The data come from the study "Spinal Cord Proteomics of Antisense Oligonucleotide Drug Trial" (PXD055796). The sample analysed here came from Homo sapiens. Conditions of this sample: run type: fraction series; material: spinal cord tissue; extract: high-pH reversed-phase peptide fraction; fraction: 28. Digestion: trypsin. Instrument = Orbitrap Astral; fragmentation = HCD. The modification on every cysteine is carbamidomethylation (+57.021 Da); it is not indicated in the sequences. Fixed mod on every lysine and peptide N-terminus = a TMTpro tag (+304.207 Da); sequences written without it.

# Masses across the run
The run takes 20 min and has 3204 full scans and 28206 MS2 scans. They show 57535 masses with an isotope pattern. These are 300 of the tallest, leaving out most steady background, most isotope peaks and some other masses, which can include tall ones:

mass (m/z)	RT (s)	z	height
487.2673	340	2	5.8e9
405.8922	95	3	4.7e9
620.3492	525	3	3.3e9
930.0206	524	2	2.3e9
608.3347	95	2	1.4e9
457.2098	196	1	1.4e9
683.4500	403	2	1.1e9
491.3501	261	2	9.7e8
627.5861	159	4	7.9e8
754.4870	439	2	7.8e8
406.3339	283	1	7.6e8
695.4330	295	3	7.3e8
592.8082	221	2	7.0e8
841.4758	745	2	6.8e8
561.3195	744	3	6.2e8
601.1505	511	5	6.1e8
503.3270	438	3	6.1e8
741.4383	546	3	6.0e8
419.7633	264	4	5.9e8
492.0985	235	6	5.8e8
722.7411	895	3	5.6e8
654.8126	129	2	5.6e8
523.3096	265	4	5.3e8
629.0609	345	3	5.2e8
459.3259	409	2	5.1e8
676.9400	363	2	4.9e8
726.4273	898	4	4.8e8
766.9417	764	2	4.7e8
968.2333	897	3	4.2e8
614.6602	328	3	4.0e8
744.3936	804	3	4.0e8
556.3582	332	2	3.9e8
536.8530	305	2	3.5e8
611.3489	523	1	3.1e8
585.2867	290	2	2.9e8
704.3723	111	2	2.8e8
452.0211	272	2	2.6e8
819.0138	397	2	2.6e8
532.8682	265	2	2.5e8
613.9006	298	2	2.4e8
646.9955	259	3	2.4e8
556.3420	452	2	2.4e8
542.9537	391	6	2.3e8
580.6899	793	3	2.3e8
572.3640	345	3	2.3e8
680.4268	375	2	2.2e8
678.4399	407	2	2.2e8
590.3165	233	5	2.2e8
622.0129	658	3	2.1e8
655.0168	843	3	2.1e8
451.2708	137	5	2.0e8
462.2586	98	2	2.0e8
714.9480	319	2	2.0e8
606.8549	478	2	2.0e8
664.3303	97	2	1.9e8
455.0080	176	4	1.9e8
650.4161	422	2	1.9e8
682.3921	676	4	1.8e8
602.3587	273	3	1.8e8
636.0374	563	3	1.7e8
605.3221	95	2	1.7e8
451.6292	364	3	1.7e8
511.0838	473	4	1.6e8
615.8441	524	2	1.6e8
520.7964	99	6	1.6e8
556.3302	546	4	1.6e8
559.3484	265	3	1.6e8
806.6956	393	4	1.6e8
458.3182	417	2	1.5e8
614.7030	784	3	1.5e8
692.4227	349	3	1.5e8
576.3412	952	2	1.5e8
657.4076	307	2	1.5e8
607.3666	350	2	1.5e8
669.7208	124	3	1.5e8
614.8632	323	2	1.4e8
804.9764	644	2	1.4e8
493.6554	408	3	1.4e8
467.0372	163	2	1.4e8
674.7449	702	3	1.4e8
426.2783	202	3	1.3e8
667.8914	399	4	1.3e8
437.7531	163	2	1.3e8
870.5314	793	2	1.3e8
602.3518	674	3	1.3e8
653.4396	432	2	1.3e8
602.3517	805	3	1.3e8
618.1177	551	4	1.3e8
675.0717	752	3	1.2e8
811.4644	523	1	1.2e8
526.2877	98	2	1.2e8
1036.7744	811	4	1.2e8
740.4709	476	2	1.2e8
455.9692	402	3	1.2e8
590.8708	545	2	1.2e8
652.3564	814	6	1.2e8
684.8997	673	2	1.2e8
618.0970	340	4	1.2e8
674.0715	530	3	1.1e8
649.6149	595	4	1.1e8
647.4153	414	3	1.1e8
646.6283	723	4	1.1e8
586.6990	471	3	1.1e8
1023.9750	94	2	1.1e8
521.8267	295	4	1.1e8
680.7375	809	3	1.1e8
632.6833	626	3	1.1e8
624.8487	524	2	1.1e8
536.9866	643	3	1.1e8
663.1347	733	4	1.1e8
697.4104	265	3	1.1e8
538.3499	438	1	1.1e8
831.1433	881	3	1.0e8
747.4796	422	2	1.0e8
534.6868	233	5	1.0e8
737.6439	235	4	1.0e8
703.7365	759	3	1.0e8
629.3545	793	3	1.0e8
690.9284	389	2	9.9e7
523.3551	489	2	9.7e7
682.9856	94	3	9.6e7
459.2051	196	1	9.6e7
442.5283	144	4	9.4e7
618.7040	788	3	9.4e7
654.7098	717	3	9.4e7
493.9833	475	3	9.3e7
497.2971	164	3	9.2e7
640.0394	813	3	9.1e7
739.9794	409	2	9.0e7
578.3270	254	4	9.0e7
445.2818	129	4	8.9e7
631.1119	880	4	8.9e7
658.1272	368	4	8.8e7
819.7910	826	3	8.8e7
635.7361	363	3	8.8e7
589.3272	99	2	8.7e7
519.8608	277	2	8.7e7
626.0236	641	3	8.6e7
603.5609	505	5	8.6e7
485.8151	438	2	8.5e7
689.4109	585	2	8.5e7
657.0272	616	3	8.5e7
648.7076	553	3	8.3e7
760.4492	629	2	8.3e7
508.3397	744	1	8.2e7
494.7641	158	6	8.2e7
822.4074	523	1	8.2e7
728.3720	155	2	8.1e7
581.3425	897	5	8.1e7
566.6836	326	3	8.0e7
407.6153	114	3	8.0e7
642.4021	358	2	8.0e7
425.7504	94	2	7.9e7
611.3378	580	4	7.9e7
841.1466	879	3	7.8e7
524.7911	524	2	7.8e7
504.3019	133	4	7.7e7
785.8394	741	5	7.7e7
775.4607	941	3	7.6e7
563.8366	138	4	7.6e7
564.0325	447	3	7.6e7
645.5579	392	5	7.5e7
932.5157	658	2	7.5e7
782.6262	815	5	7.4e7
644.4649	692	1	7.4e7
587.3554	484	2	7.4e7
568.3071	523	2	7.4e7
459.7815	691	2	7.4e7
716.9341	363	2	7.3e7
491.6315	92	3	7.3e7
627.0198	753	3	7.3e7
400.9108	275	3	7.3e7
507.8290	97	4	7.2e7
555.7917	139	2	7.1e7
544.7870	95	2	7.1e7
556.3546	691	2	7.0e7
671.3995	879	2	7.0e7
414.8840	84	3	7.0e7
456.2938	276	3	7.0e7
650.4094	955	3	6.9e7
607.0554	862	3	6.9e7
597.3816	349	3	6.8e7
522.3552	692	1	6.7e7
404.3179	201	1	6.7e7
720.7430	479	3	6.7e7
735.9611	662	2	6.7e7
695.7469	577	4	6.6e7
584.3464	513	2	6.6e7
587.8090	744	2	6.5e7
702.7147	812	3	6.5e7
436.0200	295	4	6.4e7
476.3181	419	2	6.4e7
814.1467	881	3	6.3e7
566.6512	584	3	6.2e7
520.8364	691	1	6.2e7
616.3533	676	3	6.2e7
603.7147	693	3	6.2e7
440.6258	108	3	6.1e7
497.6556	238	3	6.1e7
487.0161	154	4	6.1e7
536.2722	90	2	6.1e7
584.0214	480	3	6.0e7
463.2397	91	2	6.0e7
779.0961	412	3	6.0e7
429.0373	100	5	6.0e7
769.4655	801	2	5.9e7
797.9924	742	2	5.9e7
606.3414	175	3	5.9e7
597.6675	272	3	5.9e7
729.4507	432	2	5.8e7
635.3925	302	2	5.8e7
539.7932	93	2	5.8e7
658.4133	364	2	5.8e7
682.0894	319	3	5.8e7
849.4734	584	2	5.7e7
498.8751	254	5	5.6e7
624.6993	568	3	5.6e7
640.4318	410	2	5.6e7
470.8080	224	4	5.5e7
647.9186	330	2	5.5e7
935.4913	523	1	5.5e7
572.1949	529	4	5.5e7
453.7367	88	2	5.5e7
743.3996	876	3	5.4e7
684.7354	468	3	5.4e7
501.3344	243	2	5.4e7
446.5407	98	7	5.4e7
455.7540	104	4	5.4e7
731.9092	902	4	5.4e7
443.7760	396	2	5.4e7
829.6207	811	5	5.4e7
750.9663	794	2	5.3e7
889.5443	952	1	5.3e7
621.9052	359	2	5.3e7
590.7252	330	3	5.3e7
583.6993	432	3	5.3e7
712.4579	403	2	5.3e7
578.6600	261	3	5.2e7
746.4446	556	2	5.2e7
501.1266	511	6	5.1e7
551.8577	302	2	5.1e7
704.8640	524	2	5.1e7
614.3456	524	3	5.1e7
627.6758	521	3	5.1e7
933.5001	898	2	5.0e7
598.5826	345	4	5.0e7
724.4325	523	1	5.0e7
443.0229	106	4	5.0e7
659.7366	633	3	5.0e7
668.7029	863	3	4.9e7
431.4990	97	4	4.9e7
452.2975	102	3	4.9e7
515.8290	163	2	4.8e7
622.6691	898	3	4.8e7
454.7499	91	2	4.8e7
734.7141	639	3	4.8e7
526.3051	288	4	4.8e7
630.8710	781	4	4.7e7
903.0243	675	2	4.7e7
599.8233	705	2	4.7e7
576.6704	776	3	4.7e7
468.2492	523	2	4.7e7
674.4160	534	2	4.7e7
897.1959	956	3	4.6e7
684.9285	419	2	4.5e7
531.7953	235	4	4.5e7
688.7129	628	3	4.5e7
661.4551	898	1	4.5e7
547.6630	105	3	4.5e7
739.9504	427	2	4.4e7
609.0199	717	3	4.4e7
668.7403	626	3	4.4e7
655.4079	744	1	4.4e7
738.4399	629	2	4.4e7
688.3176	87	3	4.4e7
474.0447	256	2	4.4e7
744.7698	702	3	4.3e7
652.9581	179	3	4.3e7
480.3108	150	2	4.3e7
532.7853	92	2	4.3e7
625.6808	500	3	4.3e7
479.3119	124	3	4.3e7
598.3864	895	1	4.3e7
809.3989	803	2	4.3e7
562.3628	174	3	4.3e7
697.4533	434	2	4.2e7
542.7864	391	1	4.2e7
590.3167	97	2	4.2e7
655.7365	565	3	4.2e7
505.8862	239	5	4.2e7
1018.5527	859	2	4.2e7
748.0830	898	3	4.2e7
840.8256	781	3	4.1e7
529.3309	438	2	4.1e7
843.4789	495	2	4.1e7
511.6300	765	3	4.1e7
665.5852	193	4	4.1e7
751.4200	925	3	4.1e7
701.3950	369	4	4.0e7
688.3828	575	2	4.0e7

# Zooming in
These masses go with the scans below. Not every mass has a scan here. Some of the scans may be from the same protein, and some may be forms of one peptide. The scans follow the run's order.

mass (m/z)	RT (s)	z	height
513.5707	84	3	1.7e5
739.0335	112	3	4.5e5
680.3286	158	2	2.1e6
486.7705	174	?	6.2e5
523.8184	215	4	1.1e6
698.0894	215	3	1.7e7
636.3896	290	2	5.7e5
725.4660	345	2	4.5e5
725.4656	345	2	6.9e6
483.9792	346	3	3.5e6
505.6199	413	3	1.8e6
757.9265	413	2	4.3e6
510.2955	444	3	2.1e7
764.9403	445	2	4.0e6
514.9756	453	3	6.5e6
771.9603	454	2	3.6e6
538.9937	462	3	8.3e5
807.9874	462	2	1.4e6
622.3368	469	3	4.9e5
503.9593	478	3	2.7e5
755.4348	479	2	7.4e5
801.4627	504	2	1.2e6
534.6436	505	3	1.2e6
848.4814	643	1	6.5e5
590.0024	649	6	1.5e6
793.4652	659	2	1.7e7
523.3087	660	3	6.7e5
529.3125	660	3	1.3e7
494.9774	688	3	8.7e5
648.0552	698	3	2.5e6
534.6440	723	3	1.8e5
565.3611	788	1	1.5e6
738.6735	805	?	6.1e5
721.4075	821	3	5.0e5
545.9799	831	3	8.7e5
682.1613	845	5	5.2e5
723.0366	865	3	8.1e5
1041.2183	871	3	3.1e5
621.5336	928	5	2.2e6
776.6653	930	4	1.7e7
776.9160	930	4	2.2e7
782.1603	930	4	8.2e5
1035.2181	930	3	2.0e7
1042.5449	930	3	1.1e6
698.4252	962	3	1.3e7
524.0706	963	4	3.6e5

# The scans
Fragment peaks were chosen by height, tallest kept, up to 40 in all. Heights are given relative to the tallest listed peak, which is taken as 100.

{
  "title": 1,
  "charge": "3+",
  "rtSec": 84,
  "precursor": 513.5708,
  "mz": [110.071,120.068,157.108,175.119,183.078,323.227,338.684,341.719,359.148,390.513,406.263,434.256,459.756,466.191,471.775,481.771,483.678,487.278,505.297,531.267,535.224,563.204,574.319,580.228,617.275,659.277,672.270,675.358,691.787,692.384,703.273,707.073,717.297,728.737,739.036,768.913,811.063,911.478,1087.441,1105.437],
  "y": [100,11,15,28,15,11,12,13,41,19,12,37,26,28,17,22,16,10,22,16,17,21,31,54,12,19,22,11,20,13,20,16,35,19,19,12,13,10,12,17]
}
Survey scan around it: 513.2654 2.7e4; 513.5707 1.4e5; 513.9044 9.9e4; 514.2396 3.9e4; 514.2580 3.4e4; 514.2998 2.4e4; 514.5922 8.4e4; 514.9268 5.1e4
Identified fragments: 175.119 y1, 466.191 y3, 580.228 y4, 717.297 y5, 359.148 y5^2, 1105.437 y9, 434.256 b1, 505.297 b2, 617.275 b8^2, 157.108 y1-H2O, 563.204 y4-NH3, 1087.441 y9-H2O, 487.278 b2-H2O, 574.319 b3-H2O, 675.358 b4-H2O, 406.263 a1, 110.071 H immonium
Candidate peptides:
  EASTEHNCMR (99%)
Protein: Acyl-coenzyme A synthetase ACSM5, mitochondrial (ACSM5, Q6NUN0)

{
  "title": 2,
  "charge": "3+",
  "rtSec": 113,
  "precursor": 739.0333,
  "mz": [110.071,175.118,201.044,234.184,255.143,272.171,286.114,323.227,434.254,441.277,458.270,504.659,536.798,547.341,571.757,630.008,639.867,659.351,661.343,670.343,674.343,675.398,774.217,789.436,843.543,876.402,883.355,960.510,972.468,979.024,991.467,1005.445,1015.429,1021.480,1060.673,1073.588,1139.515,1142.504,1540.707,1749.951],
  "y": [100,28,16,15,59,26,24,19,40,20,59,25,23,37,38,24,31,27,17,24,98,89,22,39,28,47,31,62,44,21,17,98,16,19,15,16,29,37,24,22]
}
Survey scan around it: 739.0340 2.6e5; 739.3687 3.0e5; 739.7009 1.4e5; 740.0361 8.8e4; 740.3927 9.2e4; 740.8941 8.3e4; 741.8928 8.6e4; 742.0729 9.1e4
Identified fragments: 175.118 y1, 272.171 y2, 458.270 y4, 674.343 y6, 876.402 y8, 1005.445 y9, 1142.504 y10, 571.757 y10^2, 1540.707 y14, 434.254 b1, 547.341 b2, 675.398 b3, 789.436 b4, 960.510 b6, 1073.588 b7, 670.343 b9^2, 972.468 b15^2, 255.143 y2-NH3, 661.343 b9-H2O^2, 286.114 NGN internal, 110.071 H immonium
Candidate peptides:
  EIQNGNLHESDSESVPR (99%)
Protein: Kinectin (KTN1, Q86UP2)

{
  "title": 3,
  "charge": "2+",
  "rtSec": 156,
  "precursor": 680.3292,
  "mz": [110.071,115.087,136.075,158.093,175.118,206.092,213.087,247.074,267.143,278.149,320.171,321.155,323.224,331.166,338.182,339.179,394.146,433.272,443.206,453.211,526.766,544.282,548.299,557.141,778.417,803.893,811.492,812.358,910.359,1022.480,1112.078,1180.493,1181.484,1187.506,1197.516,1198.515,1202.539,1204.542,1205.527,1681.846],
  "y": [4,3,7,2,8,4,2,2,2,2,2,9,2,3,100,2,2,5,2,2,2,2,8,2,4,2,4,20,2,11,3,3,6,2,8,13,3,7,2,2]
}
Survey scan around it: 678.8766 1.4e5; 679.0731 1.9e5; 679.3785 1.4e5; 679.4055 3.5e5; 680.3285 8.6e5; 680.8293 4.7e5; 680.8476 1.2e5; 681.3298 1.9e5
Identified fragments: 175.118 y1, 338.182 y2, 453.211 y3, 812.358 y6, 433.272 b1, 548.299 b2, 1022.480 b6, 158.093 y1-NH3, 320.171 y2-H2O, 321.155 y2-NH3, 910.359 y7-NH3, 247.074 DM internal, 136.075 Y immonium
Candidate peptides:
  QDMVEDYR (99%)
Protein: Keratin, type II cytoskeletal 1 (KRT1, P04264) (or a close relative), a common contaminant

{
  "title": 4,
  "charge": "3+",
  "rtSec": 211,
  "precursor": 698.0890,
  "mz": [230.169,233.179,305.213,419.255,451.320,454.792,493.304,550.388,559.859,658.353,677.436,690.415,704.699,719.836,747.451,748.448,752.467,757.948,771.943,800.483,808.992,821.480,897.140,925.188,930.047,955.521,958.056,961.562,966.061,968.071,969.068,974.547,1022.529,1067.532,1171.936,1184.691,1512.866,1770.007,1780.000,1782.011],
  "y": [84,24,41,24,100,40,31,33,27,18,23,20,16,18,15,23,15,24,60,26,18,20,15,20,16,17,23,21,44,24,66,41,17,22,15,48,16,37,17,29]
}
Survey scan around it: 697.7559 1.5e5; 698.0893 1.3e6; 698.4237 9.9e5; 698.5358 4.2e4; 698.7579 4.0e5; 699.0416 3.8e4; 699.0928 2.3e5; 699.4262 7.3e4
Identified fragments: 451.320 y1, 550.388 y2, 800.483 y4, 974.547 y6, 1184.691 y8, 808.992 y9^2, 419.255 b1, 454.792 b3^2, 559.859 b5^2, 690.415 b8^2, 771.943 b9^2, 821.480 b10^2, 305.213 tag ion
Candidate peptides:
  NGKPISSSYVK (99%)
Protein: ATP-dependent 6-phosphofructokinase, liver type (PFKL, P17858)

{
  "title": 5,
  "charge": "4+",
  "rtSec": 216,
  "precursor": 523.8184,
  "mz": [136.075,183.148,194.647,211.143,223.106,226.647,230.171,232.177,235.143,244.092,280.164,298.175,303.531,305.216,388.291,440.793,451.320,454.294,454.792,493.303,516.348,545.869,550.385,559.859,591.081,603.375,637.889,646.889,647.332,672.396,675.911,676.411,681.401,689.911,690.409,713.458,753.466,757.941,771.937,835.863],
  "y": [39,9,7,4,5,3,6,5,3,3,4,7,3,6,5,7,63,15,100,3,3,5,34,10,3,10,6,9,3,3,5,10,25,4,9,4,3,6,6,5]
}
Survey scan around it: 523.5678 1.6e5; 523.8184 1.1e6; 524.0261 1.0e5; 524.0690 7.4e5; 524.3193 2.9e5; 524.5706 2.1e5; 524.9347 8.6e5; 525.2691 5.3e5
The same neutral mass as scan 4, in a different charge state and at about the same time. Shared peaks include scan 4's b3^2, b5^2, b8^2, b9^2, y1 and y2.
Identified fragments: 451.320 y1, 550.385 y2, 454.792 b3^2, 559.859 b5^2, 603.375 b6^2, 646.889 b7^2, 690.409 b8^2, 771.937 b9^2, 637.889 b7-H2O^2, 681.401 b8-H2O^2, 183.148 PI-CO internal, 211.143 PI internal, 280.164 PIS-H2O internal, 298.175 PIS internal, 136.075 Y immonium, 305.216 tag ion
Candidate peptides:
  NGKPISSSYVK (99%)
Protein: ATP-dependent 6-phosphofructokinase, liver type (PFKL, P17858)

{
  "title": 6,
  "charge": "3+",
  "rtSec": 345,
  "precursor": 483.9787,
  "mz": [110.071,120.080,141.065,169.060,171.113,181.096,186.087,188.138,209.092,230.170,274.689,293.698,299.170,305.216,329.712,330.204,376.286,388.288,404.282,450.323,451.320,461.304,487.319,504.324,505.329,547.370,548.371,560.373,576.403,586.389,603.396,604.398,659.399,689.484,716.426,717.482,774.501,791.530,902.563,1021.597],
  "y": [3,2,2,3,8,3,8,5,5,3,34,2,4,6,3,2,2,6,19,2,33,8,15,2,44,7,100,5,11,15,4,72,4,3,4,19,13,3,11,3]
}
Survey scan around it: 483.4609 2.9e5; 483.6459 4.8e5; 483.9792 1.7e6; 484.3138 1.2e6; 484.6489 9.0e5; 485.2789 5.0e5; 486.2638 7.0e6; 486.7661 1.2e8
Identified fragments: 451.320 y1, 548.371 y2, 274.689 y2^2, 404.282 b1, 505.329 b2, 604.398 b3, 717.482 b4, 774.501 b5, 902.563 b6, 659.399 y3-NH3, 330.204 y3-NH3^2, 716.426 y4-NH3, 487.319 b2-H2O, 586.389 b3-H2O, 376.286 a1, 576.403 a3, 689.484 a4, 171.113 LG internal, 186.087 GQ internal, 299.170 LGQ internal, 305.216 tag ion
Candidate peptides:
  VTVLGQPK (99%)
Protein: Immunoglobulin lambda-1 light chain (P0DOX8) (or a close relative)

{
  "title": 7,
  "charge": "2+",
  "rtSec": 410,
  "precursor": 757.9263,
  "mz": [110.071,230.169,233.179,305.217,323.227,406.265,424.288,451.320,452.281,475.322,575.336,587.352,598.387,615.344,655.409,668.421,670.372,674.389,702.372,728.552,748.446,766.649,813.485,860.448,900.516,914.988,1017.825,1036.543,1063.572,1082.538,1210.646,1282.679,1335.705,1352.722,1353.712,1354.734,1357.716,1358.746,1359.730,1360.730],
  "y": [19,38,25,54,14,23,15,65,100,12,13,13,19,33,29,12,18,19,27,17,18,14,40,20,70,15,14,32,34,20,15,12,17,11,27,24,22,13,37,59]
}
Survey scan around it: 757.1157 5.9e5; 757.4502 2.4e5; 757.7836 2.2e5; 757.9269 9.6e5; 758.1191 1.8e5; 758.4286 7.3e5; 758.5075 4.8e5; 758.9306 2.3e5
Identified fragments: 451.320 y1, 598.387 y2, 655.409 y3, 813.485 y5, 900.516 y6, 1063.572 y7, 452.281 b1, 615.344 b2, 702.372 b3, 860.448 b5, 424.288 a1, 587.352 a2, 674.389 a3
Candidate peptides:
  FYSGTGFK (99%)
Protein: V-type proton ATPase 116 kDa subunit a 1 (ATP6V0A1, Q93050)

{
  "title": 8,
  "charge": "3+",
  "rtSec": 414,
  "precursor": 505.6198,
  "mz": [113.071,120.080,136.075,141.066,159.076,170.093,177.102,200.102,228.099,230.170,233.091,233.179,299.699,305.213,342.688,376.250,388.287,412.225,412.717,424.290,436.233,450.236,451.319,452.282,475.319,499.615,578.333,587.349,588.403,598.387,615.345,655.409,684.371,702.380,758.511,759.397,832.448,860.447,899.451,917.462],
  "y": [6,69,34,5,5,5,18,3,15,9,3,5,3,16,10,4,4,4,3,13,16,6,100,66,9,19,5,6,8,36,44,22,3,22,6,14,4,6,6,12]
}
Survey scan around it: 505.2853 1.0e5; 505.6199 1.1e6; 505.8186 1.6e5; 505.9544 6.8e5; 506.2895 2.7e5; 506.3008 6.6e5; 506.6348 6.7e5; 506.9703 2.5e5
The same neutral mass as scan 7, at another charge and at about the same time. The peaks in common include scan 7's b1, b2, b3, b5, y1, y2 and y3.
Identified fragments: 451.319 y1, 598.387 y2, 299.699 y2^2, 655.409 y3, 452.282 b1, 615.345 b2, 702.380 b3, 759.397 b4, 860.447 b5, 917.462 b6, 684.371 b3-H2O, 899.451 b6-H2O, 424.290 a1, 587.349 a2, 832.448 a5, 499.615 parent-H2O^3, 141.066 GT-H2O internal, 159.076 GT internal, 120.080 F immonium, 136.075 Y immonium, 305.213 tag ion
Candidate peptides:
  FYSGTGFK (99%)
Protein: V-type proton ATPase 116 kDa subunit a 1 (ATP6V0A1, Q93050)

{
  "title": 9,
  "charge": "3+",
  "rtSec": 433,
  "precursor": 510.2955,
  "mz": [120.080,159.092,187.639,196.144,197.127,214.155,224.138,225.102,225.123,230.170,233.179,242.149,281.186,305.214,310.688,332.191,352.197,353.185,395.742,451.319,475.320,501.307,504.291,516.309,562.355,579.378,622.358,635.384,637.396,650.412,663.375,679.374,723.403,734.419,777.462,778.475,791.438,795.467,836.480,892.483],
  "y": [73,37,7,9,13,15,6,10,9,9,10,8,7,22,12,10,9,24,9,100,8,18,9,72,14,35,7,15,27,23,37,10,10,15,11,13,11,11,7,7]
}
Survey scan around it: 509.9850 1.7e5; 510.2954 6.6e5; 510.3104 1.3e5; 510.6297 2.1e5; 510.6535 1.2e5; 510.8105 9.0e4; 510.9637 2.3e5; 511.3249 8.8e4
Identified fragments: 451.319 y1, 637.396 y2, 795.467 y4, 516.309 b2, 663.375 b3, 734.419 b4, 791.438 b5, 892.483 b6, 310.688 y2-NH3^2, 777.462 y4-H2O, 635.384 a3, 504.291 parent-H2O^3, 120.080 F immonium, 159.092 W immonium, 305.214 tag ion
Candidate peptides:
  PNFAGTWK (99%)
Protein: Cellular retinoic acid-binding protein 1 (CRABP1, P29762)

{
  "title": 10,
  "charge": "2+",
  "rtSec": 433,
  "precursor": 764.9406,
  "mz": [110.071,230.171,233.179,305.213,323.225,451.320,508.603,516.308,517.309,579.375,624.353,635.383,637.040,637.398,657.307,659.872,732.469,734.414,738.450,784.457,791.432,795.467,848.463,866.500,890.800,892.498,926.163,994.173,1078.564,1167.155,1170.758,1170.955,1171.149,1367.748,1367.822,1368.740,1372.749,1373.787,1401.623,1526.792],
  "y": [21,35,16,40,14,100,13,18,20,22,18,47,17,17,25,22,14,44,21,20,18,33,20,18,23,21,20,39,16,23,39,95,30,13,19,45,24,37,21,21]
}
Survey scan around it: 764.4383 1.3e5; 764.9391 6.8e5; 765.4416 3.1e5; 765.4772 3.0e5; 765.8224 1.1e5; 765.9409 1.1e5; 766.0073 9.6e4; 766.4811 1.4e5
Same neutral mass as scan 9, at another charge and at about the same time. The peaks in common include that scan's b2, b4, b5, b6, y1, y2 and y4.
Identified fragments: 451.320 y1, 637.398 y2, 738.450 y3, 795.467 y4, 866.500 y5, 516.308 b2, 734.414 b4, 791.432 b5, 892.498 b6, 1078.564 b7, 635.383 a3, 305.213 tag ion
Candidate peptides:
  PNFAGTWK (99%)
Protein: Cellular retinoic acid-binding protein 1 (CRABP1, P29762)

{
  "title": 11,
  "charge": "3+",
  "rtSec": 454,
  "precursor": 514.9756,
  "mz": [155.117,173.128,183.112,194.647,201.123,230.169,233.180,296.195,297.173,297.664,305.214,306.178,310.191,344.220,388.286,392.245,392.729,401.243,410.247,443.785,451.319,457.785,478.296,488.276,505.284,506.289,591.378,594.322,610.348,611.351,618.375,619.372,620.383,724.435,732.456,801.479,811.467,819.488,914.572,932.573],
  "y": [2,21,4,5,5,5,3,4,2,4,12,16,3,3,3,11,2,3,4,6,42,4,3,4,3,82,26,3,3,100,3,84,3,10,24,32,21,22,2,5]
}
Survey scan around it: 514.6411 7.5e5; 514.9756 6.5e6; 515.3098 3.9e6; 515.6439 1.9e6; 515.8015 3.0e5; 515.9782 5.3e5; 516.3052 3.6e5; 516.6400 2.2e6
Identified fragments: 451.319 y1, 611.351 y2, 306.178 y2^2, 724.435 y3, 392.245 b1, 506.289 b2, 819.488 b5, 932.573 b6, 594.322 y2-NH3, 297.664 y2-NH3^2, 488.276 b2-H2O, 801.479 b5-H2O, 478.296 a2, 173.128 TV-CO internal, 183.112 TV-H2O internal, 201.123 TV internal, 305.214 tag ion
Candidate peptides:
  SNTVLICK (95%)
Protein: PAX-interacting protein 1 (PAXIP1, Q6ZW49)

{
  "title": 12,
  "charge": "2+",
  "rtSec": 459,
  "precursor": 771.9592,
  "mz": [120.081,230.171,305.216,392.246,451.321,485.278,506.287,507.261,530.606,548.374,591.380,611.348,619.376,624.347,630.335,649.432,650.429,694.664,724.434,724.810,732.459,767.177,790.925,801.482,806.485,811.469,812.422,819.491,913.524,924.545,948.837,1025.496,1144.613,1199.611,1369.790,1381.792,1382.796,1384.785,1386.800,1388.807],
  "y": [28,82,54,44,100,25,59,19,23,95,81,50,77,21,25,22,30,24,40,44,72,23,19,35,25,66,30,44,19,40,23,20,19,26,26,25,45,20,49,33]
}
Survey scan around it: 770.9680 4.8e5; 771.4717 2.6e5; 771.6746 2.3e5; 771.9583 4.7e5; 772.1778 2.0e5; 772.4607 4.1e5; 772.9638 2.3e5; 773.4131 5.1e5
The same neutral mass as scan 11, at another charge and at about the same time. Shared peaks include scan 11's b1, b2, b5, y1, y2 and y3.
Identified fragments: 451.321 y1, 611.348 y2, 724.434 y3, 392.246 b1, 506.287 b2, 819.491 b5, 801.482 b5-H2O, 305.216 tag ion
Candidate peptides:
  SNTVLICK (98%)
Protein: PAX-interacting protein 1 (PAXIP1, Q6ZW49)

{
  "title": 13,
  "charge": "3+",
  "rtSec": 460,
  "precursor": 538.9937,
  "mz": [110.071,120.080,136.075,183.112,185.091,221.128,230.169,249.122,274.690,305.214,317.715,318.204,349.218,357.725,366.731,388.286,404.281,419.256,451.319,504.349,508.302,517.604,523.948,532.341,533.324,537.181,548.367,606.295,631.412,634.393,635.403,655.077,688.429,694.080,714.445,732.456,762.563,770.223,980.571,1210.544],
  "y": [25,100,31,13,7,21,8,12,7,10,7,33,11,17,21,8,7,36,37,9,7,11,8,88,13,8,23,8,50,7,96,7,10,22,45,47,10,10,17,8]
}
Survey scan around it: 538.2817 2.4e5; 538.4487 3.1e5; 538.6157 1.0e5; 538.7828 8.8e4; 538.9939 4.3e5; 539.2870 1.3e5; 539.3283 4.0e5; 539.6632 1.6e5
Identified fragments: 451.319 y1, 635.403 y3, 318.204 y3^2, 419.256 b1, 532.341 b2, 631.412 b3, 732.456 b4, 980.571 b6, 714.445 b4-H2O, 504.349 a2, 185.091 PS internal, 221.128 TF-CO internal, 249.122 TF internal, 120.080 F immonium, 305.214 tag ion
Candidate peptides:
  NLVTFTPSK (98%)
Protein: Dedicator of cytokinesis protein 5 (DOCK5, Q9H7D0)

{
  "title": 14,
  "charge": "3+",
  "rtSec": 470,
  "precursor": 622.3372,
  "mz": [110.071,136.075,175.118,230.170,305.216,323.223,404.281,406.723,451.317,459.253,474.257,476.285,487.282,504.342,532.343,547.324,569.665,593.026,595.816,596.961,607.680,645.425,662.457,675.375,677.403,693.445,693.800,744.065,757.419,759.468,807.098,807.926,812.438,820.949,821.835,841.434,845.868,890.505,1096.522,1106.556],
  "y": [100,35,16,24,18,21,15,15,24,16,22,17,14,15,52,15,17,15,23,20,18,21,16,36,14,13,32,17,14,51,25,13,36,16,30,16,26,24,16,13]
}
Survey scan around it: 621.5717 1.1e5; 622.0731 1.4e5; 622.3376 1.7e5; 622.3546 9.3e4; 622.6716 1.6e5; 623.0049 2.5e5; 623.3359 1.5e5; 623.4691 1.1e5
Identified fragments: 175.118 y1, 476.285 y4, 547.324 y5, 675.375 y6, 812.438 y7, 406.723 y7^2, 1106.556 y9, 532.343 b2, 645.425 b3, 759.468 b4, 890.505 b5, 595.816 b7^2, 459.253 y4-NH3, 504.342 a2, 110.071 H immonium, 136.075 Y immonium, 305.216 tag ion
Candidate peptides:
  NLLNMYHQALSTR (99%)
Protein: Exocyst complex component 3 (EXOC3, O60645)

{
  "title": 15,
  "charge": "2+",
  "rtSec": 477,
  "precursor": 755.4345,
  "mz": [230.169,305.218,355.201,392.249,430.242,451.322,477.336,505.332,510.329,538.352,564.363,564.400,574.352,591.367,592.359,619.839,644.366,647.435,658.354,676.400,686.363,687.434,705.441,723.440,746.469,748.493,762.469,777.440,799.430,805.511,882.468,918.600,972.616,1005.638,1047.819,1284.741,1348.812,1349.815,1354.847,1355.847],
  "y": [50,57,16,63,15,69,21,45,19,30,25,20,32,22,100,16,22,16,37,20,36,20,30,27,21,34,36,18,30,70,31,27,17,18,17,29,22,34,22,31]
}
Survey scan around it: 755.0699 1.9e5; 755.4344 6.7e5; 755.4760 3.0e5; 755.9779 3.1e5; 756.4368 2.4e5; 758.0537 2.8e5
Identified fragments: 451.322 y1, 564.400 y2, 392.249 b1, 686.363 b3, 799.430 b4, 658.354 a3, 723.440 parent-CH4SO^2, 305.218 tag ion
Candidate peptides:
  SMYLM(ox)IK (99%)
Protein: Dehydrogenase/reductase SDR family member 6 (BDH2, Q9BUT1)

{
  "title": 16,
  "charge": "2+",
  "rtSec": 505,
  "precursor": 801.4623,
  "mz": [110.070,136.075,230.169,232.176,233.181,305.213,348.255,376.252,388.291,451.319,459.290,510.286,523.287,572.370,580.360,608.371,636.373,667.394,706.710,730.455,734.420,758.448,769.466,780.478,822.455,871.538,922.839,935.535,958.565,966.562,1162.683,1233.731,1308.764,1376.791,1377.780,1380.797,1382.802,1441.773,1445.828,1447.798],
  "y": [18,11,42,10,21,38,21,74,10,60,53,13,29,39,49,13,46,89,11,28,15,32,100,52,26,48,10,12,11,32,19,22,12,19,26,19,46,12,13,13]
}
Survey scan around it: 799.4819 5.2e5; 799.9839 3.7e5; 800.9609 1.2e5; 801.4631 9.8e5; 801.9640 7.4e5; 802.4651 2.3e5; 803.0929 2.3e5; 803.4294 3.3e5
Identified fragments: 451.319 y1, 580.360 y2, 667.394 y3, 780.478 y4, 966.562 y5, 376.252 b1, 523.287 b2, 636.373 b3, 822.455 b4, 935.535 b5, 1162.683 y7-CH4SO, 459.290 b2-CH4SO, 572.370 b3-CH4SO, 758.448 b4-CH4SO, 871.538 b5-CH4SO, 958.565 b6-CH4SO, 348.255 a1, 608.371 a3, 769.466 parent-CH4SO^2, 305.213 tag ion
Candidate peptides:
  AM(ox)LWLSEK (99%)
Protein: ATP-dependent 6-phosphofructokinase, liver type (PFKL, P17858)

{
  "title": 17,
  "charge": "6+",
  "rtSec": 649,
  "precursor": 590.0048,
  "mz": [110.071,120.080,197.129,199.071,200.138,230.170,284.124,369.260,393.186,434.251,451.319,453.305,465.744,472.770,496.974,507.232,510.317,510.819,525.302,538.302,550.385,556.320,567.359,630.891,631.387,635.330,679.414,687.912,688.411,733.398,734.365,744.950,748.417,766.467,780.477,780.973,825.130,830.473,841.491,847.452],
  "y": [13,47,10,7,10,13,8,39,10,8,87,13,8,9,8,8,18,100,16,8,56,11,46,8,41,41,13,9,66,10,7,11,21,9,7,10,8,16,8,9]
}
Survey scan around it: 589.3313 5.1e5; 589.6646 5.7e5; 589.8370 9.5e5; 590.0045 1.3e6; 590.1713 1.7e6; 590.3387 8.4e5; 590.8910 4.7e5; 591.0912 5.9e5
Identified fragments: 451.319 y1, 550.385 y2, 766.467 y4, 369.260 b1^2, 453.305 b3^2, 510.819 b4^2, 567.359 b5^2, 631.387 b6^2, 688.411 b7^2, 744.950 b8^2, 780.477 b9^2, 679.414 b7-H2O^2, 284.124 PAD internal, 393.186 PGTH internal, 110.071 H immonium, 120.080 F immonium, 780.973 b9^2+i
Candidate peptides:
  KPADLQNLAPGTHPPFITFNSEVK picked at isotope +1 (90%)
Protein: Chloride intracellular channel protein 4 (CLIC4, Q9Y696)

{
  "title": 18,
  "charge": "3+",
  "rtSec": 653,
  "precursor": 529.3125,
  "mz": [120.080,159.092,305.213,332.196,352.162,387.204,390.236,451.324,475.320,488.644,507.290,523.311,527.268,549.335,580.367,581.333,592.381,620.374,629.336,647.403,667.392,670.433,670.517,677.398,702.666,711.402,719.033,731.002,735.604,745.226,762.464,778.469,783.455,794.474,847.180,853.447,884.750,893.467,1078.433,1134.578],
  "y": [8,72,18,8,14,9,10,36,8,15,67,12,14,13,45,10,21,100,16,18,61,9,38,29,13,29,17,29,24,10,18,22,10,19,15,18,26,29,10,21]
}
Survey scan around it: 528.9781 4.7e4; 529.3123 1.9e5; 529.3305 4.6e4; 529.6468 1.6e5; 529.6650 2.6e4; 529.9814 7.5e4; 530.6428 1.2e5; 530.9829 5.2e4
Against scan 16, the neutral mass is about 15.99 Da lighter. Recurring here: that scan's y3. Moved by the same mass: that scan's b2 to 507.290, b3 to 620.374.
Identified fragments: 667.392 y3, 507.290 b2, 620.374 b3, 762.464 y4-H2O, 592.381 a3, 523.311 parent-H2O^3, 387.204 WLS internal, 159.092 W immonium, 305.213 tag ion
Candidate peptides:
  AMLWLSEK (99%)
Protein: ATP-dependent 6-phosphofructokinase, liver type (PFKL, P17858)

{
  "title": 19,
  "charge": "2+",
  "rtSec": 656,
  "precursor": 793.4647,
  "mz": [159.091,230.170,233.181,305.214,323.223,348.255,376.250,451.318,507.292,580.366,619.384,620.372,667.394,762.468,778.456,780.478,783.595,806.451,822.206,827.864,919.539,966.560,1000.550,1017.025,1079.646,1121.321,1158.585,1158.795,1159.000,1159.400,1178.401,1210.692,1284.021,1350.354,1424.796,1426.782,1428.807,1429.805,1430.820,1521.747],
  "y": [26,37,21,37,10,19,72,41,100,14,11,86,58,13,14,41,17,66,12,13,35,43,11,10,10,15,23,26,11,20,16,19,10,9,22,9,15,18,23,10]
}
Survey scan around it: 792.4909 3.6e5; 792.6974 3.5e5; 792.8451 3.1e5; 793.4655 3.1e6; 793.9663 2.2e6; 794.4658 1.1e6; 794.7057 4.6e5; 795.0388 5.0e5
The same neutral mass as scan 18, in a different charge state and at about the same time. Recurring here: scan 18's b2, b3 and y3.
Identified fragments: 451.318 y1, 580.366 y2, 667.394 y3, 780.478 y4, 966.560 y5, 1079.646 y6, 1210.692 y7, 376.250 b1, 507.292 b2, 620.372 b3, 806.451 b4, 919.539 b5, 762.468 y4-H2O, 348.255 a1, 778.456 a4, 159.091 W immonium, 305.214 tag ion
Candidate peptides:
  AMLWLSEK (99%)
Protein: ATP-dependent 6-phosphofructokinase, liver type (PFKL, P17858)

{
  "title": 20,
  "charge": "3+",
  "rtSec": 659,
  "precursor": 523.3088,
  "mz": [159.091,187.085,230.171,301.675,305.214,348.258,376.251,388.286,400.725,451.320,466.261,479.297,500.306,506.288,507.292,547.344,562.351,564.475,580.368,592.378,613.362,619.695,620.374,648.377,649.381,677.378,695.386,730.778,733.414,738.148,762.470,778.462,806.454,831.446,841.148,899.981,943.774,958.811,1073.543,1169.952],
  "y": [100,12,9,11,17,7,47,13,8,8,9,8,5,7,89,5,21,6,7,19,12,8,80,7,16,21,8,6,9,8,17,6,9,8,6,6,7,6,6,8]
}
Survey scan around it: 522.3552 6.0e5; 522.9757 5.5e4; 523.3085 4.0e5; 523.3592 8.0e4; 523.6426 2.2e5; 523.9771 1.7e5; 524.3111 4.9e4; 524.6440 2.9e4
Against scan 19, this peptide measures about 18.01 Da lighter. The peaks in common include scan 19's b1, b2, b3, b4, y1 and y2. Moved by the same mass: that scan's y3 to 649.381, y4 to 762.470.
Identified fragments: 451.320 y1, 580.368 y2, 649.381 y3, 762.470 y4, 376.251 b1, 507.292 b2, 620.374 b3, 806.454 b4, 562.351 y2-H2O, 466.261 y5-NH3^2, 348.258 a1, 479.297 a2, 592.378 a3, 778.462 a4, 159.091 W immonium, 305.214 tag ion
Candidate peptides:
  AMLWLS(-h2o)EK (75%)
  AMLWLSE(-h2o)K (15%)
The peaks do not settle the modification site.
Protein: ATP-dependent 6-phosphofructokinase, liver type (PFKL, P17858)

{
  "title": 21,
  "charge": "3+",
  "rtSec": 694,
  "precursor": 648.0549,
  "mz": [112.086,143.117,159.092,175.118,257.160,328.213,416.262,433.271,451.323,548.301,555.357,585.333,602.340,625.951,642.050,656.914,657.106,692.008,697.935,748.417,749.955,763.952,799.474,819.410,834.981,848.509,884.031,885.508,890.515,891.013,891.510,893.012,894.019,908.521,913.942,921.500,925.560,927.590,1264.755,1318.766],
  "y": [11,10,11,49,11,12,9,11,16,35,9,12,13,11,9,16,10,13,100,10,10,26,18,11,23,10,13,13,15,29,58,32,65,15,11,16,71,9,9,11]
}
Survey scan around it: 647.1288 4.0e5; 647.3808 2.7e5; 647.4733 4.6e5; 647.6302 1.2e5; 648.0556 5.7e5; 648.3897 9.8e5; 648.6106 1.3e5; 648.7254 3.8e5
Identified fragments: 175.118 y1, 416.262 y4, 602.340 y5, 925.560 y8, 697.935 y12^2, 433.271 b1, 548.301 b2, 748.417 b4, 763.952 b10^2, 799.474 b11^2, 834.981 b12^2, 257.160 y2-NH3, 908.521 y8-NH3, 1264.755 y11-NH3, 642.050 parent-H2O^3, 112.086 R-NH3 immonium, 159.092 W immonium
Candidate peptides:
  QDLSLRPLIWAAVR (99%)
Protein: L-fucose kinase (FCSK, Q8N0W3)

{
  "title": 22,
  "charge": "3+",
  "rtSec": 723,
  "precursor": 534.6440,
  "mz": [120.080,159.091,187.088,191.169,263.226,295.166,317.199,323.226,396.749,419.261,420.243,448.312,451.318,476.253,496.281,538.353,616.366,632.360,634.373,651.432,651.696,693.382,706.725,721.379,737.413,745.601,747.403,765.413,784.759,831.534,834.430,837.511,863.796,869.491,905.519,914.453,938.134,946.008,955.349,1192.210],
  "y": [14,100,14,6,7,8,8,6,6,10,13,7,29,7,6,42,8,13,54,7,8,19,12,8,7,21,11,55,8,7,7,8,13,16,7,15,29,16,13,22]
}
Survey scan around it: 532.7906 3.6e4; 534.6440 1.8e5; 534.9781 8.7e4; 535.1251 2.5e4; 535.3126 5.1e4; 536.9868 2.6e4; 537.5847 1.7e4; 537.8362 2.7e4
Identified fragments: 451.318 y1, 538.353 y2, 651.432 y3, 837.511 y4, 419.261 y4^2, 420.243 b1, 634.373 b3, 765.413 b4, 616.366 b3-H2O, 747.403 b4-H2O, 737.413 a4, 159.091 W immonium
Candidate peptides:
  DITMWLSK (99%)
Protein: Ryanodine receptor 2 (RYR2, Q92736)

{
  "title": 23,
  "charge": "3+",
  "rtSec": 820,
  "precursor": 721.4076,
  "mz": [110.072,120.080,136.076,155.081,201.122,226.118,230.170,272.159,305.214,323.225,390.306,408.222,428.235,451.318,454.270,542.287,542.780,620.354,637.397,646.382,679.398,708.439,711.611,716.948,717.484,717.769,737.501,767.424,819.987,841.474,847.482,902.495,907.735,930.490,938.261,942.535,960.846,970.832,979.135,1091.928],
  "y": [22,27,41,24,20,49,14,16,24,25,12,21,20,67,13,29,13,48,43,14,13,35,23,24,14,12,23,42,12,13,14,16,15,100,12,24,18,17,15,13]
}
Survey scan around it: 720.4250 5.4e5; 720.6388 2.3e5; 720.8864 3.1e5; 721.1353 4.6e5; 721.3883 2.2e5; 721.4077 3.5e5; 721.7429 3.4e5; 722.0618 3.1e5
Identified fragments: 451.318 y1, 637.397 y2, 708.439 y3, 620.354 b3, 767.424 b4, 930.490 b5, 390.306 a1, 902.495 a5, 155.081 PG internal, 201.122 VT internal, 226.118 PGA internal, 272.159 AVT internal, 120.080 F immonium, 136.076 Y immonium, 305.214 tag ion
Candidate peptides:
  ISDFYPGAVTVAWK (90%)
Protein: Immunoglobulin lambda-1 light chain (P0DOX8) (or a close relative)

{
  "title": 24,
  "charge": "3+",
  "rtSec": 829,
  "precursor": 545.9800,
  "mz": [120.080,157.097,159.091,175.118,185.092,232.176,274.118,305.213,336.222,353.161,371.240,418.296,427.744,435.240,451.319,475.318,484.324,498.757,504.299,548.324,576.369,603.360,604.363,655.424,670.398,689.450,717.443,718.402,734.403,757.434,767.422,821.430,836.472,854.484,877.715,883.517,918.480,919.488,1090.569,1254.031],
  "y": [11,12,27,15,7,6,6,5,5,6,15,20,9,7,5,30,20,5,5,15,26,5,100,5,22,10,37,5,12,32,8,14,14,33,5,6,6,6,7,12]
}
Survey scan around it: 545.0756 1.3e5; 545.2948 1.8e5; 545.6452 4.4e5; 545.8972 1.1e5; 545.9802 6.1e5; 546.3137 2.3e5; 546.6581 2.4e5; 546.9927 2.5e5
Identified fragments: none
Candidate peptides: unknown

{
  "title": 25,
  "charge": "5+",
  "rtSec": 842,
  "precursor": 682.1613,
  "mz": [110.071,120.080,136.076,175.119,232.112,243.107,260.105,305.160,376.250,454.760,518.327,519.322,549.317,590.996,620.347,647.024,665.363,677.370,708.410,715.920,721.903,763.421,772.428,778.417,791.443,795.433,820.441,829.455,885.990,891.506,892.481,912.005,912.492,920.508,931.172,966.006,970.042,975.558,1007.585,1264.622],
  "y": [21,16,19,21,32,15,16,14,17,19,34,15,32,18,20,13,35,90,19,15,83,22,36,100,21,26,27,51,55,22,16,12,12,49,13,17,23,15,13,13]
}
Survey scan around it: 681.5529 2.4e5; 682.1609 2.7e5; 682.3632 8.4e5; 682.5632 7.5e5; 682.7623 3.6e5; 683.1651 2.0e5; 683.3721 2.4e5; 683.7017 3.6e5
Identified fragments: 175.119 y1, 549.317 y4, 620.347 y5, 677.370 y6, 778.417 y7, 891.506 y8, 1264.622 y13, 376.250 b1, 518.327 b3, 795.433 b5, 1007.585 b7, 665.363 b10^2, 721.903 b11^2, 772.428 b12^2, 829.455 b13^2, 885.990 b14^2, 966.006 b15^2, 305.160 y2-NH3, 763.421 b12-H2O^2, 820.441 b13-H2O^2, 232.112 CV-CO internal, 243.107 GAN internal, 260.105 CV internal, 110.071 H immonium, 120.080 F immonium, 136.076 Y immonium
Candidate peptides:
  AAAYNLVQHGITNLCVIGGDGSLTGANIFR (99%)
Protein: ATP-dependent 6-phosphofructokinase, liver type (PFKL, P17858)

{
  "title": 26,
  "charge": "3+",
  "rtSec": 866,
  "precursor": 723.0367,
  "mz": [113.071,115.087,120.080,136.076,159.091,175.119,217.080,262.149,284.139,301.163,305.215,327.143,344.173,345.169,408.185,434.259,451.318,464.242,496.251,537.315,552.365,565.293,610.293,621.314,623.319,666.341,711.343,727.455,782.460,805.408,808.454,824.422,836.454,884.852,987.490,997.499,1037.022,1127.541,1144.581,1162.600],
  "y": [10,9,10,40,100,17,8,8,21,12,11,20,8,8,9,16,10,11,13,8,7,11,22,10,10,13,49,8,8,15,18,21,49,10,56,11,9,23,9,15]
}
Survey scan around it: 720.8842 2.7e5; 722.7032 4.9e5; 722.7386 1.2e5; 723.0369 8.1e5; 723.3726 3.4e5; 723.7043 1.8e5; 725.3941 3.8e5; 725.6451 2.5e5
Identified fragments: 175.119 y1, 262.149 y2, 496.251 y4, 610.293 y5, 711.343 y6, 824.422 y7, 987.490 y8, 434.259 b1, 565.293 b2, 666.341 b3, 836.454 b5, 408.185 y3-NH3, 808.454 a5, 136.076 Y immonium, 159.091 W immonium, 305.215 tag ion
Candidate peptides:
  EMTGIWRYLTNAYSR picked at isotope +2 (90%)
Protein: Chloride intracellular channel protein 4 (CLIC4, Q9Y696)

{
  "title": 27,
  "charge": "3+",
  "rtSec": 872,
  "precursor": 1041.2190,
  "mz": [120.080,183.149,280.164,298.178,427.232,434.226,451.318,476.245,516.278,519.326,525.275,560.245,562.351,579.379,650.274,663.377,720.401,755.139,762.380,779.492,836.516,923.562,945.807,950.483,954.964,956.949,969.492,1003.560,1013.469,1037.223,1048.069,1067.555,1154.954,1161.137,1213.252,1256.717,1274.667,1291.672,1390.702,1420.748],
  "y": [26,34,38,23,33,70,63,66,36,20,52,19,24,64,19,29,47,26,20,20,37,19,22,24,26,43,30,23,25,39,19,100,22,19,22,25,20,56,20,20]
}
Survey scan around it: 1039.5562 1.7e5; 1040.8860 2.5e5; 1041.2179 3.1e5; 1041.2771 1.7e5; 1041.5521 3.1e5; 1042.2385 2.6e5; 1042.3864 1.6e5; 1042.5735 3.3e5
Identified fragments: 451.318 y1, 579.379 y2, 779.492 y4, 836.516 y5, 1291.672 y9, 663.377 b4, 720.401 b5, 1067.555 b8, 562.351 y2-NH3, 1274.667 y9-NH3, 1420.748 y10-H2O, 950.483 b7-H2O, 516.278 PISFA internal, 120.080 F immonium
Candidate peptides:
  GIGMGM(ox)TVPISFAVFPNEDGSLQK picked at isotope +2 (90%)
Protein: Heme-binding protein 1 (HEBP1, Q9NRV9)

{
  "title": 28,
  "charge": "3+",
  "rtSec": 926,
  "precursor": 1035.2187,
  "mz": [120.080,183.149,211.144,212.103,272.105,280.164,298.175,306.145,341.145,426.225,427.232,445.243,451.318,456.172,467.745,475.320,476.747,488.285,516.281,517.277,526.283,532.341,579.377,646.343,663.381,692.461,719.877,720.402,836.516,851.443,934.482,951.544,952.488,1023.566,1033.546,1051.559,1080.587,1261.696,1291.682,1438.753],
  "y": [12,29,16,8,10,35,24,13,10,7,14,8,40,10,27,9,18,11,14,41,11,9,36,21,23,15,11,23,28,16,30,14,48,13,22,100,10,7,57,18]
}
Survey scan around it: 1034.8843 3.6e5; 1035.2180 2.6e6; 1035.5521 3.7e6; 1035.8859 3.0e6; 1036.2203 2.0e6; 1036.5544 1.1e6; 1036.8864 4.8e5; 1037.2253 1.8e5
Identified fragments: 451.318 y1, 579.377 y2, 692.461 y3, 836.516 y5, 951.544 y6, 1080.587 y7, 1291.682 y9, 646.343 y9^2, 1438.753 y10, 719.877 y10^2, 475.320 b2, 532.341 b3, 663.381 b4, 720.402 b5, 851.443 b6, 952.488 b7, 1051.559 b8, 1261.696 b10, 934.482 b7-H2O, 1033.546 b8-H2O, 1023.566 a8, 183.149 PI-CO internal, 211.144 PI internal, 212.103 PN internal, 280.164 TVP-H2O internal, 298.175 TVP internal, 306.145 SFA internal, 341.145 PNE internal, 445.243 PISF internal, 456.172 PNED internal, 516.281 PISFA internal, 120.080 F immonium
Candidate peptides:
  GIGMGMTVPISFAVFPNEDGSLQK (99%)
Protein: Heme-binding protein 1 (HEBP1, Q9NRV9)

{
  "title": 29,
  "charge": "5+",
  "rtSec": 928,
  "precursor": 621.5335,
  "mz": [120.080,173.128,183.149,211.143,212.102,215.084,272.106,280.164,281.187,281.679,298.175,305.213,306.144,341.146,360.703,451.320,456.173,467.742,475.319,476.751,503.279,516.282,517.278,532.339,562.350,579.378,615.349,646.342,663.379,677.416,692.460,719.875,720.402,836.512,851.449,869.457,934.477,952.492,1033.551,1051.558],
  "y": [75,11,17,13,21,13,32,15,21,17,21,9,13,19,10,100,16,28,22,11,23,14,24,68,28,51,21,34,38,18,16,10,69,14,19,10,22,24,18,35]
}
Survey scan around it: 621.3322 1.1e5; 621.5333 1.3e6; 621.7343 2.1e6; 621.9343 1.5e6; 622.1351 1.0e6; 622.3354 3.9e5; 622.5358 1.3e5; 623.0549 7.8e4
Same neutral mass as scan 28, in a different charge state and at about the same time. Shared peaks include scan 28's b7, b8, y1, y2, y3, y5, y9^2 and y10^2.
Identified fragments: 451.320 y1, 579.378 y2, 692.460 y3, 836.512 y5, 646.342 y9^2, 719.875 y10^2, 475.319 b2, 532.339 b3, 663.379 b4, 720.402 b5, 851.449 b6, 952.492 b7, 1051.558 b8, 562.350 y2-NH3, 281.679 y2-NH3^2, 869.457 y13-H2O^2, 934.477 b7-H2O, 1033.551 b8-H2O, 183.149 PI-CO internal, 211.143 PI internal, 212.102 PN internal, 280.164 TVP-H2O internal, 298.175 TVP internal, 306.144 SFA internal, 341.146 PNE internal, 456.173 PNED internal, 516.282 PISFA internal, 615.349 PISFAV internal, 120.080 F immonium, 305.213 tag ion
Candidate peptides:
  GIGMGMTVPISFAVFPNEDGSLQK (99%)
Protein: Heme-binding protein 1 (HEBP1, Q9NRV9)

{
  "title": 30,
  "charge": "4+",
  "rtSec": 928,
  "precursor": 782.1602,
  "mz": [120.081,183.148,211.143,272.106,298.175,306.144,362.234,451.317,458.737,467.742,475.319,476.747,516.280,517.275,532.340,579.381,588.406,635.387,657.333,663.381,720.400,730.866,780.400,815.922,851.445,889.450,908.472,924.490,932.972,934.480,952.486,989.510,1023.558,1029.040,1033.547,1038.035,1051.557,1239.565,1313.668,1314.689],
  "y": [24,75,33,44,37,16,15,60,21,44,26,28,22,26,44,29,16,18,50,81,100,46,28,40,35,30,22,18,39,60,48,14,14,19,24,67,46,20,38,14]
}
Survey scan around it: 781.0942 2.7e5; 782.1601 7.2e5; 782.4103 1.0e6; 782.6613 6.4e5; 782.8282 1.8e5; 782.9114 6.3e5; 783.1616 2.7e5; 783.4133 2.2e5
Relative to scan 28, this peptide measures about 21.98 Da heavier. The peaks in common include scan 28's b3, b4, b5, b6, b7, b8, y1 and y2. Shifted by that mass, divided by the ion's charge: scan 28's y9 to 1313.668, y9^2 to 657.333, y10^2 to 730.866.
Identified fragments: 451.317 y1, 579.381 y2, 1313.668 y9, 657.333 y9^2, 730.866 y10^2, 780.400 y11^2, 815.922 y12^2, 889.450 y13^2, 932.972 y14^2, 989.510 y15^2, 1038.035 y16^2, 362.234 b1, 475.319 b2, 532.340 b3, 663.381 b4, 720.400 b5, 851.445 b6, 952.486 b7, 1051.557 b8, 1029.040 y16-H2O^2, 934.480 b7-H2O, 1033.547 b8-H2O, 635.387 a4, 924.490 a7, 1023.558 a8, 183.148 PI-CO internal, 211.143 PI internal, 298.175 TVP internal, 306.144 SFA internal, 516.280 PISFA internal, 120.081 F immonium
Candidate peptides:
  GIGMGMTVPISFAVFPNEDGSLQK, carrying a sodium ion in place of a proton (+21.982 Da) at an undetermined site (90%)
Protein: Heme-binding protein 1 (HEBP1, Q9NRV9)

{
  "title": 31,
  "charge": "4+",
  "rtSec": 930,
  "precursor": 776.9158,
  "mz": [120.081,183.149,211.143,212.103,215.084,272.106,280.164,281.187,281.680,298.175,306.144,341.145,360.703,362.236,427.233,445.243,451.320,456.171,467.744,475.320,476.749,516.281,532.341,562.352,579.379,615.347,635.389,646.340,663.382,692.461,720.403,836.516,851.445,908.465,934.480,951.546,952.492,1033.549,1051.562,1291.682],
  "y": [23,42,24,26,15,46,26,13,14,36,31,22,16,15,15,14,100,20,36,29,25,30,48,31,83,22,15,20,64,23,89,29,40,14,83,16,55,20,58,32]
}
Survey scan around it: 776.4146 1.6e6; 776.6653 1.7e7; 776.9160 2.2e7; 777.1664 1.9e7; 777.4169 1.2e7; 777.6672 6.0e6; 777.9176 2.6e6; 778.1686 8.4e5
Identified fragments: 451.320 y1, 579.379 y2, 692.461 y3, 836.516 y5, 951.546 y6, 1291.682 y9, 646.340 y9^2, 362.236 b1, 475.320 b2, 532.341 b3, 663.382 b4, 720.403 b5, 851.445 b6, 952.492 b7, 1051.562 b8, 562.352 y2-NH3, 281.680 y2-NH3^2, 934.480 b7-H2O, 1033.549 b8-H2O, 635.389 a4, 183.149 PI-CO internal, 211.143 PI internal, 212.103 PN internal, 280.164 TVP-H2O internal, 298.175 TVP internal, 306.144 SFA internal, 341.145 PNE internal, 445.243 PISF internal, 456.171 PNED internal, 516.281 PISFA internal, 615.347 PISFAV internal, 120.081 F immonium
Candidate peptides:
  GIGMGMTVPISFAVFPNEDGSLQK picked at isotope +1 (99%)
Protein: Heme-binding protein 1 (HEBP1, Q9NRV9)

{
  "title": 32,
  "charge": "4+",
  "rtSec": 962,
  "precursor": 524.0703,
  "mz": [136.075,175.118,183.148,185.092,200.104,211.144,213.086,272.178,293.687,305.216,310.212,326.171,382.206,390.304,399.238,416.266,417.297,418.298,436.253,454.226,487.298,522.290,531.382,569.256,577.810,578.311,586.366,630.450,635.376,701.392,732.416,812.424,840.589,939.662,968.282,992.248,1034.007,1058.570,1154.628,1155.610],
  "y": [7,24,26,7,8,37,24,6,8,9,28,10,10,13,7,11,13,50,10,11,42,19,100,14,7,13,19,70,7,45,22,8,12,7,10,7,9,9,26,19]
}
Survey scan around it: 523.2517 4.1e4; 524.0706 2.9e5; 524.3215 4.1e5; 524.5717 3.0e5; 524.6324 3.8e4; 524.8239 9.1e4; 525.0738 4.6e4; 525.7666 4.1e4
Identified fragments: 175.118 y1, 416.266 y3, 487.298 y4, 586.366 y5, 293.687 y5^2, 701.392 y6, 577.810 y10^2, 732.416 y13^2, 418.298 b1, 531.382 b2, 630.450 b3, 840.589 b5, 939.662 b6, 399.238 y3-NH3, 812.424 y7-NH3, 390.304 a1, 183.148 PL-CO internal, 185.092 PD-CO internal, 200.104 AQ internal, 211.144 PL internal, 213.086 PD internal, 310.212 LVP internal, 326.171 PDL internal, 454.226 PDLQ internal, 522.290 PLVPD internal, 569.256 PDLQD internal, 635.376 PLVPDL internal, 305.216 tag ion
Candidate peptides:
  LLVPLVPDLQDVAQLR (99%)
Protein: Extended synaptotagmin-1 (ESYT1, Q9BSJ8)

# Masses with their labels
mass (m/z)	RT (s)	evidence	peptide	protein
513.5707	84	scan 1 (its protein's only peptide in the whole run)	EASTEHNCMR	ACSM5 (rests on one peptide)
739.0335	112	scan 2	EIQNGNLHESDSESVPR	KTN1
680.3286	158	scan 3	QDMVEDYR	KRT1 (or a close relative), a contaminant
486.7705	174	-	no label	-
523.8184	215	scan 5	NGKPISSSYVK	PFKL
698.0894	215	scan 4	NGKPISSSYVK	PFKL
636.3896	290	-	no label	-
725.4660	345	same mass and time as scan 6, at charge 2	VTVLGQPK	Immunoglobulin lambda-1 light chain (P0DOX8) (or a close relative)
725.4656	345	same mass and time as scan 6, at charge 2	VTVLGQPK	Immunoglobulin lambda-1 light chain (P0DOX8) (or a close relative)
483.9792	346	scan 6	VTVLGQPK	Immunoglobulin lambda-1 light chain (P0DOX8) (or a close relative)
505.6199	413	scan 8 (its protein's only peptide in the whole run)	FYSGTGFK	ATP6V0A1 (rests on one peptide)
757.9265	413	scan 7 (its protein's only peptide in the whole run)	FYSGTGFK	ATP6V0A1 (rests on one peptide)
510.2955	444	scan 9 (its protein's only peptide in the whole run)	PNFAGTWK	CRABP1 (rests on one peptide)
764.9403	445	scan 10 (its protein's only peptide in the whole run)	PNFAGTWK	CRABP1 (rests on one peptide)
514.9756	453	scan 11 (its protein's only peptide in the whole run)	SNTVLICK	PAXIP1 (rests on one peptide)
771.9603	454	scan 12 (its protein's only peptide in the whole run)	SNTVLICK	PAXIP1 (rests on one peptide)
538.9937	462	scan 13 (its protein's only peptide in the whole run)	NLVTFTPSK	DOCK5 (rests on one peptide)
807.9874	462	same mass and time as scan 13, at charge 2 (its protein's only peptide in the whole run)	NLVTFTPSK	DOCK5 (rests on one peptide)
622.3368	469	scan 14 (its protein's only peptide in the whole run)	NLLNMYHQALSTR	EXOC3 (rests on one peptide)
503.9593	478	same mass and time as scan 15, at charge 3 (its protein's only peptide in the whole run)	SMYLM(ox)IK	BDH2 (rests on one peptide)
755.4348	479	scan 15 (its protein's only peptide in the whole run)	SMYLM(ox)IK	BDH2 (rests on one peptide)
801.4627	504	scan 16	AM(ox)LWLSEK	PFKL
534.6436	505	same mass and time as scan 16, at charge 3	AM(ox)LWLSEK	PFKL
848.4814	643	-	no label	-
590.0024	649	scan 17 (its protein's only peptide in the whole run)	KPADLQNLAPGTHPPFITFNSEVK picked at isotope +1	CLIC4 (rests on one peptide)
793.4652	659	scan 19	AMLWLSEK	PFKL
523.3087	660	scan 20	AMLWLS(-h2o)EK (site uncertain)	PFKL
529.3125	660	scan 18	AMLWLSEK	PFKL
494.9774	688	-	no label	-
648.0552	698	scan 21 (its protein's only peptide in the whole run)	QDLSLRPLIWAAVR	FCSK (rests on one peptide)
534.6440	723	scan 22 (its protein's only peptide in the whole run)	DITMWLSK	RYR2 (rests on one peptide)
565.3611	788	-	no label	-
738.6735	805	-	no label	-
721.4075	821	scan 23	ISDFYPGAVTVAWK	Immunoglobulin lambda-1 light chain (P0DOX8) (or a close relative)
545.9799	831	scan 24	no label	-
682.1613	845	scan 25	AAAYNLVQHGITNLCVIGGDGSLTGANIFR	PFKL
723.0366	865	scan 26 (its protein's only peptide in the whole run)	EMTGIWRYLTNAYSR picked at isotope +2	CLIC4 (rests on one peptide)
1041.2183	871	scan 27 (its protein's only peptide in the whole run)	GIGMGM(ox)TVPISFAVFPNEDGSLQK picked at isotope +2	HEBP1 (rests on one peptide)
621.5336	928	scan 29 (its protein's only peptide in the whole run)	GIGMGMTVPISFAVFPNEDGSLQK	HEBP1 (rests on one peptide)
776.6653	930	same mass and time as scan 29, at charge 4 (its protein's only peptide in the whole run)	GIGMGMTVPISFAVFPNEDGSLQK	HEBP1 (rests on one peptide)
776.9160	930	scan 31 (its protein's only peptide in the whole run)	GIGMGMTVPISFAVFPNEDGSLQK picked at isotope +1	HEBP1 (rests on one peptide)
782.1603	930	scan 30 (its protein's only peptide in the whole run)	GIGMGMTVPISFAVFPNEDGSLQK, carrying a sodium ion in place of a proton (+21.982 Da) at an undetermined site	HEBP1 (rests on one peptide)
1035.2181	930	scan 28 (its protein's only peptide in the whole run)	GIGMGMTVPISFAVFPNEDGSLQK	HEBP1 (rests on one peptide)
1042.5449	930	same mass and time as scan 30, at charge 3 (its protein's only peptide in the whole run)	GIGMGMTVPISFAVFPNEDGSLQK + a sodium ion in place of a proton (+21.982 Da) (site open)	HEBP1 (rests on one peptide)
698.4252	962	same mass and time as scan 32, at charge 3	LLVPLVPDLQDVAQLR	ESYT1
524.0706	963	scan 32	LLVPLVPDLQDVAQLR	ESYT1

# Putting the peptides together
- Scans 4, 5, 16, 18, 19, 20 and 25: 3 peptides of ATP-dependent 6-phosphofructokinase, liver type (PFKL, P17858). These scans cover residues 100-129, 270-280 and 682-689 of its 780 residues.
- Scans 6 and 23: 2 peptides of Immunoglobulin lambda-1 light chain (P0DOX8). These scans cover residues 107-114 and 140-153 of its 216 residues. Each could also come from a close relative.
- Scans 17 and 26: 2 peptides of Chloride intracellular channel protein 4 (CLIC4, Q9Y696). These scans cover residues 62-85 and 213-227 of its 253 residues.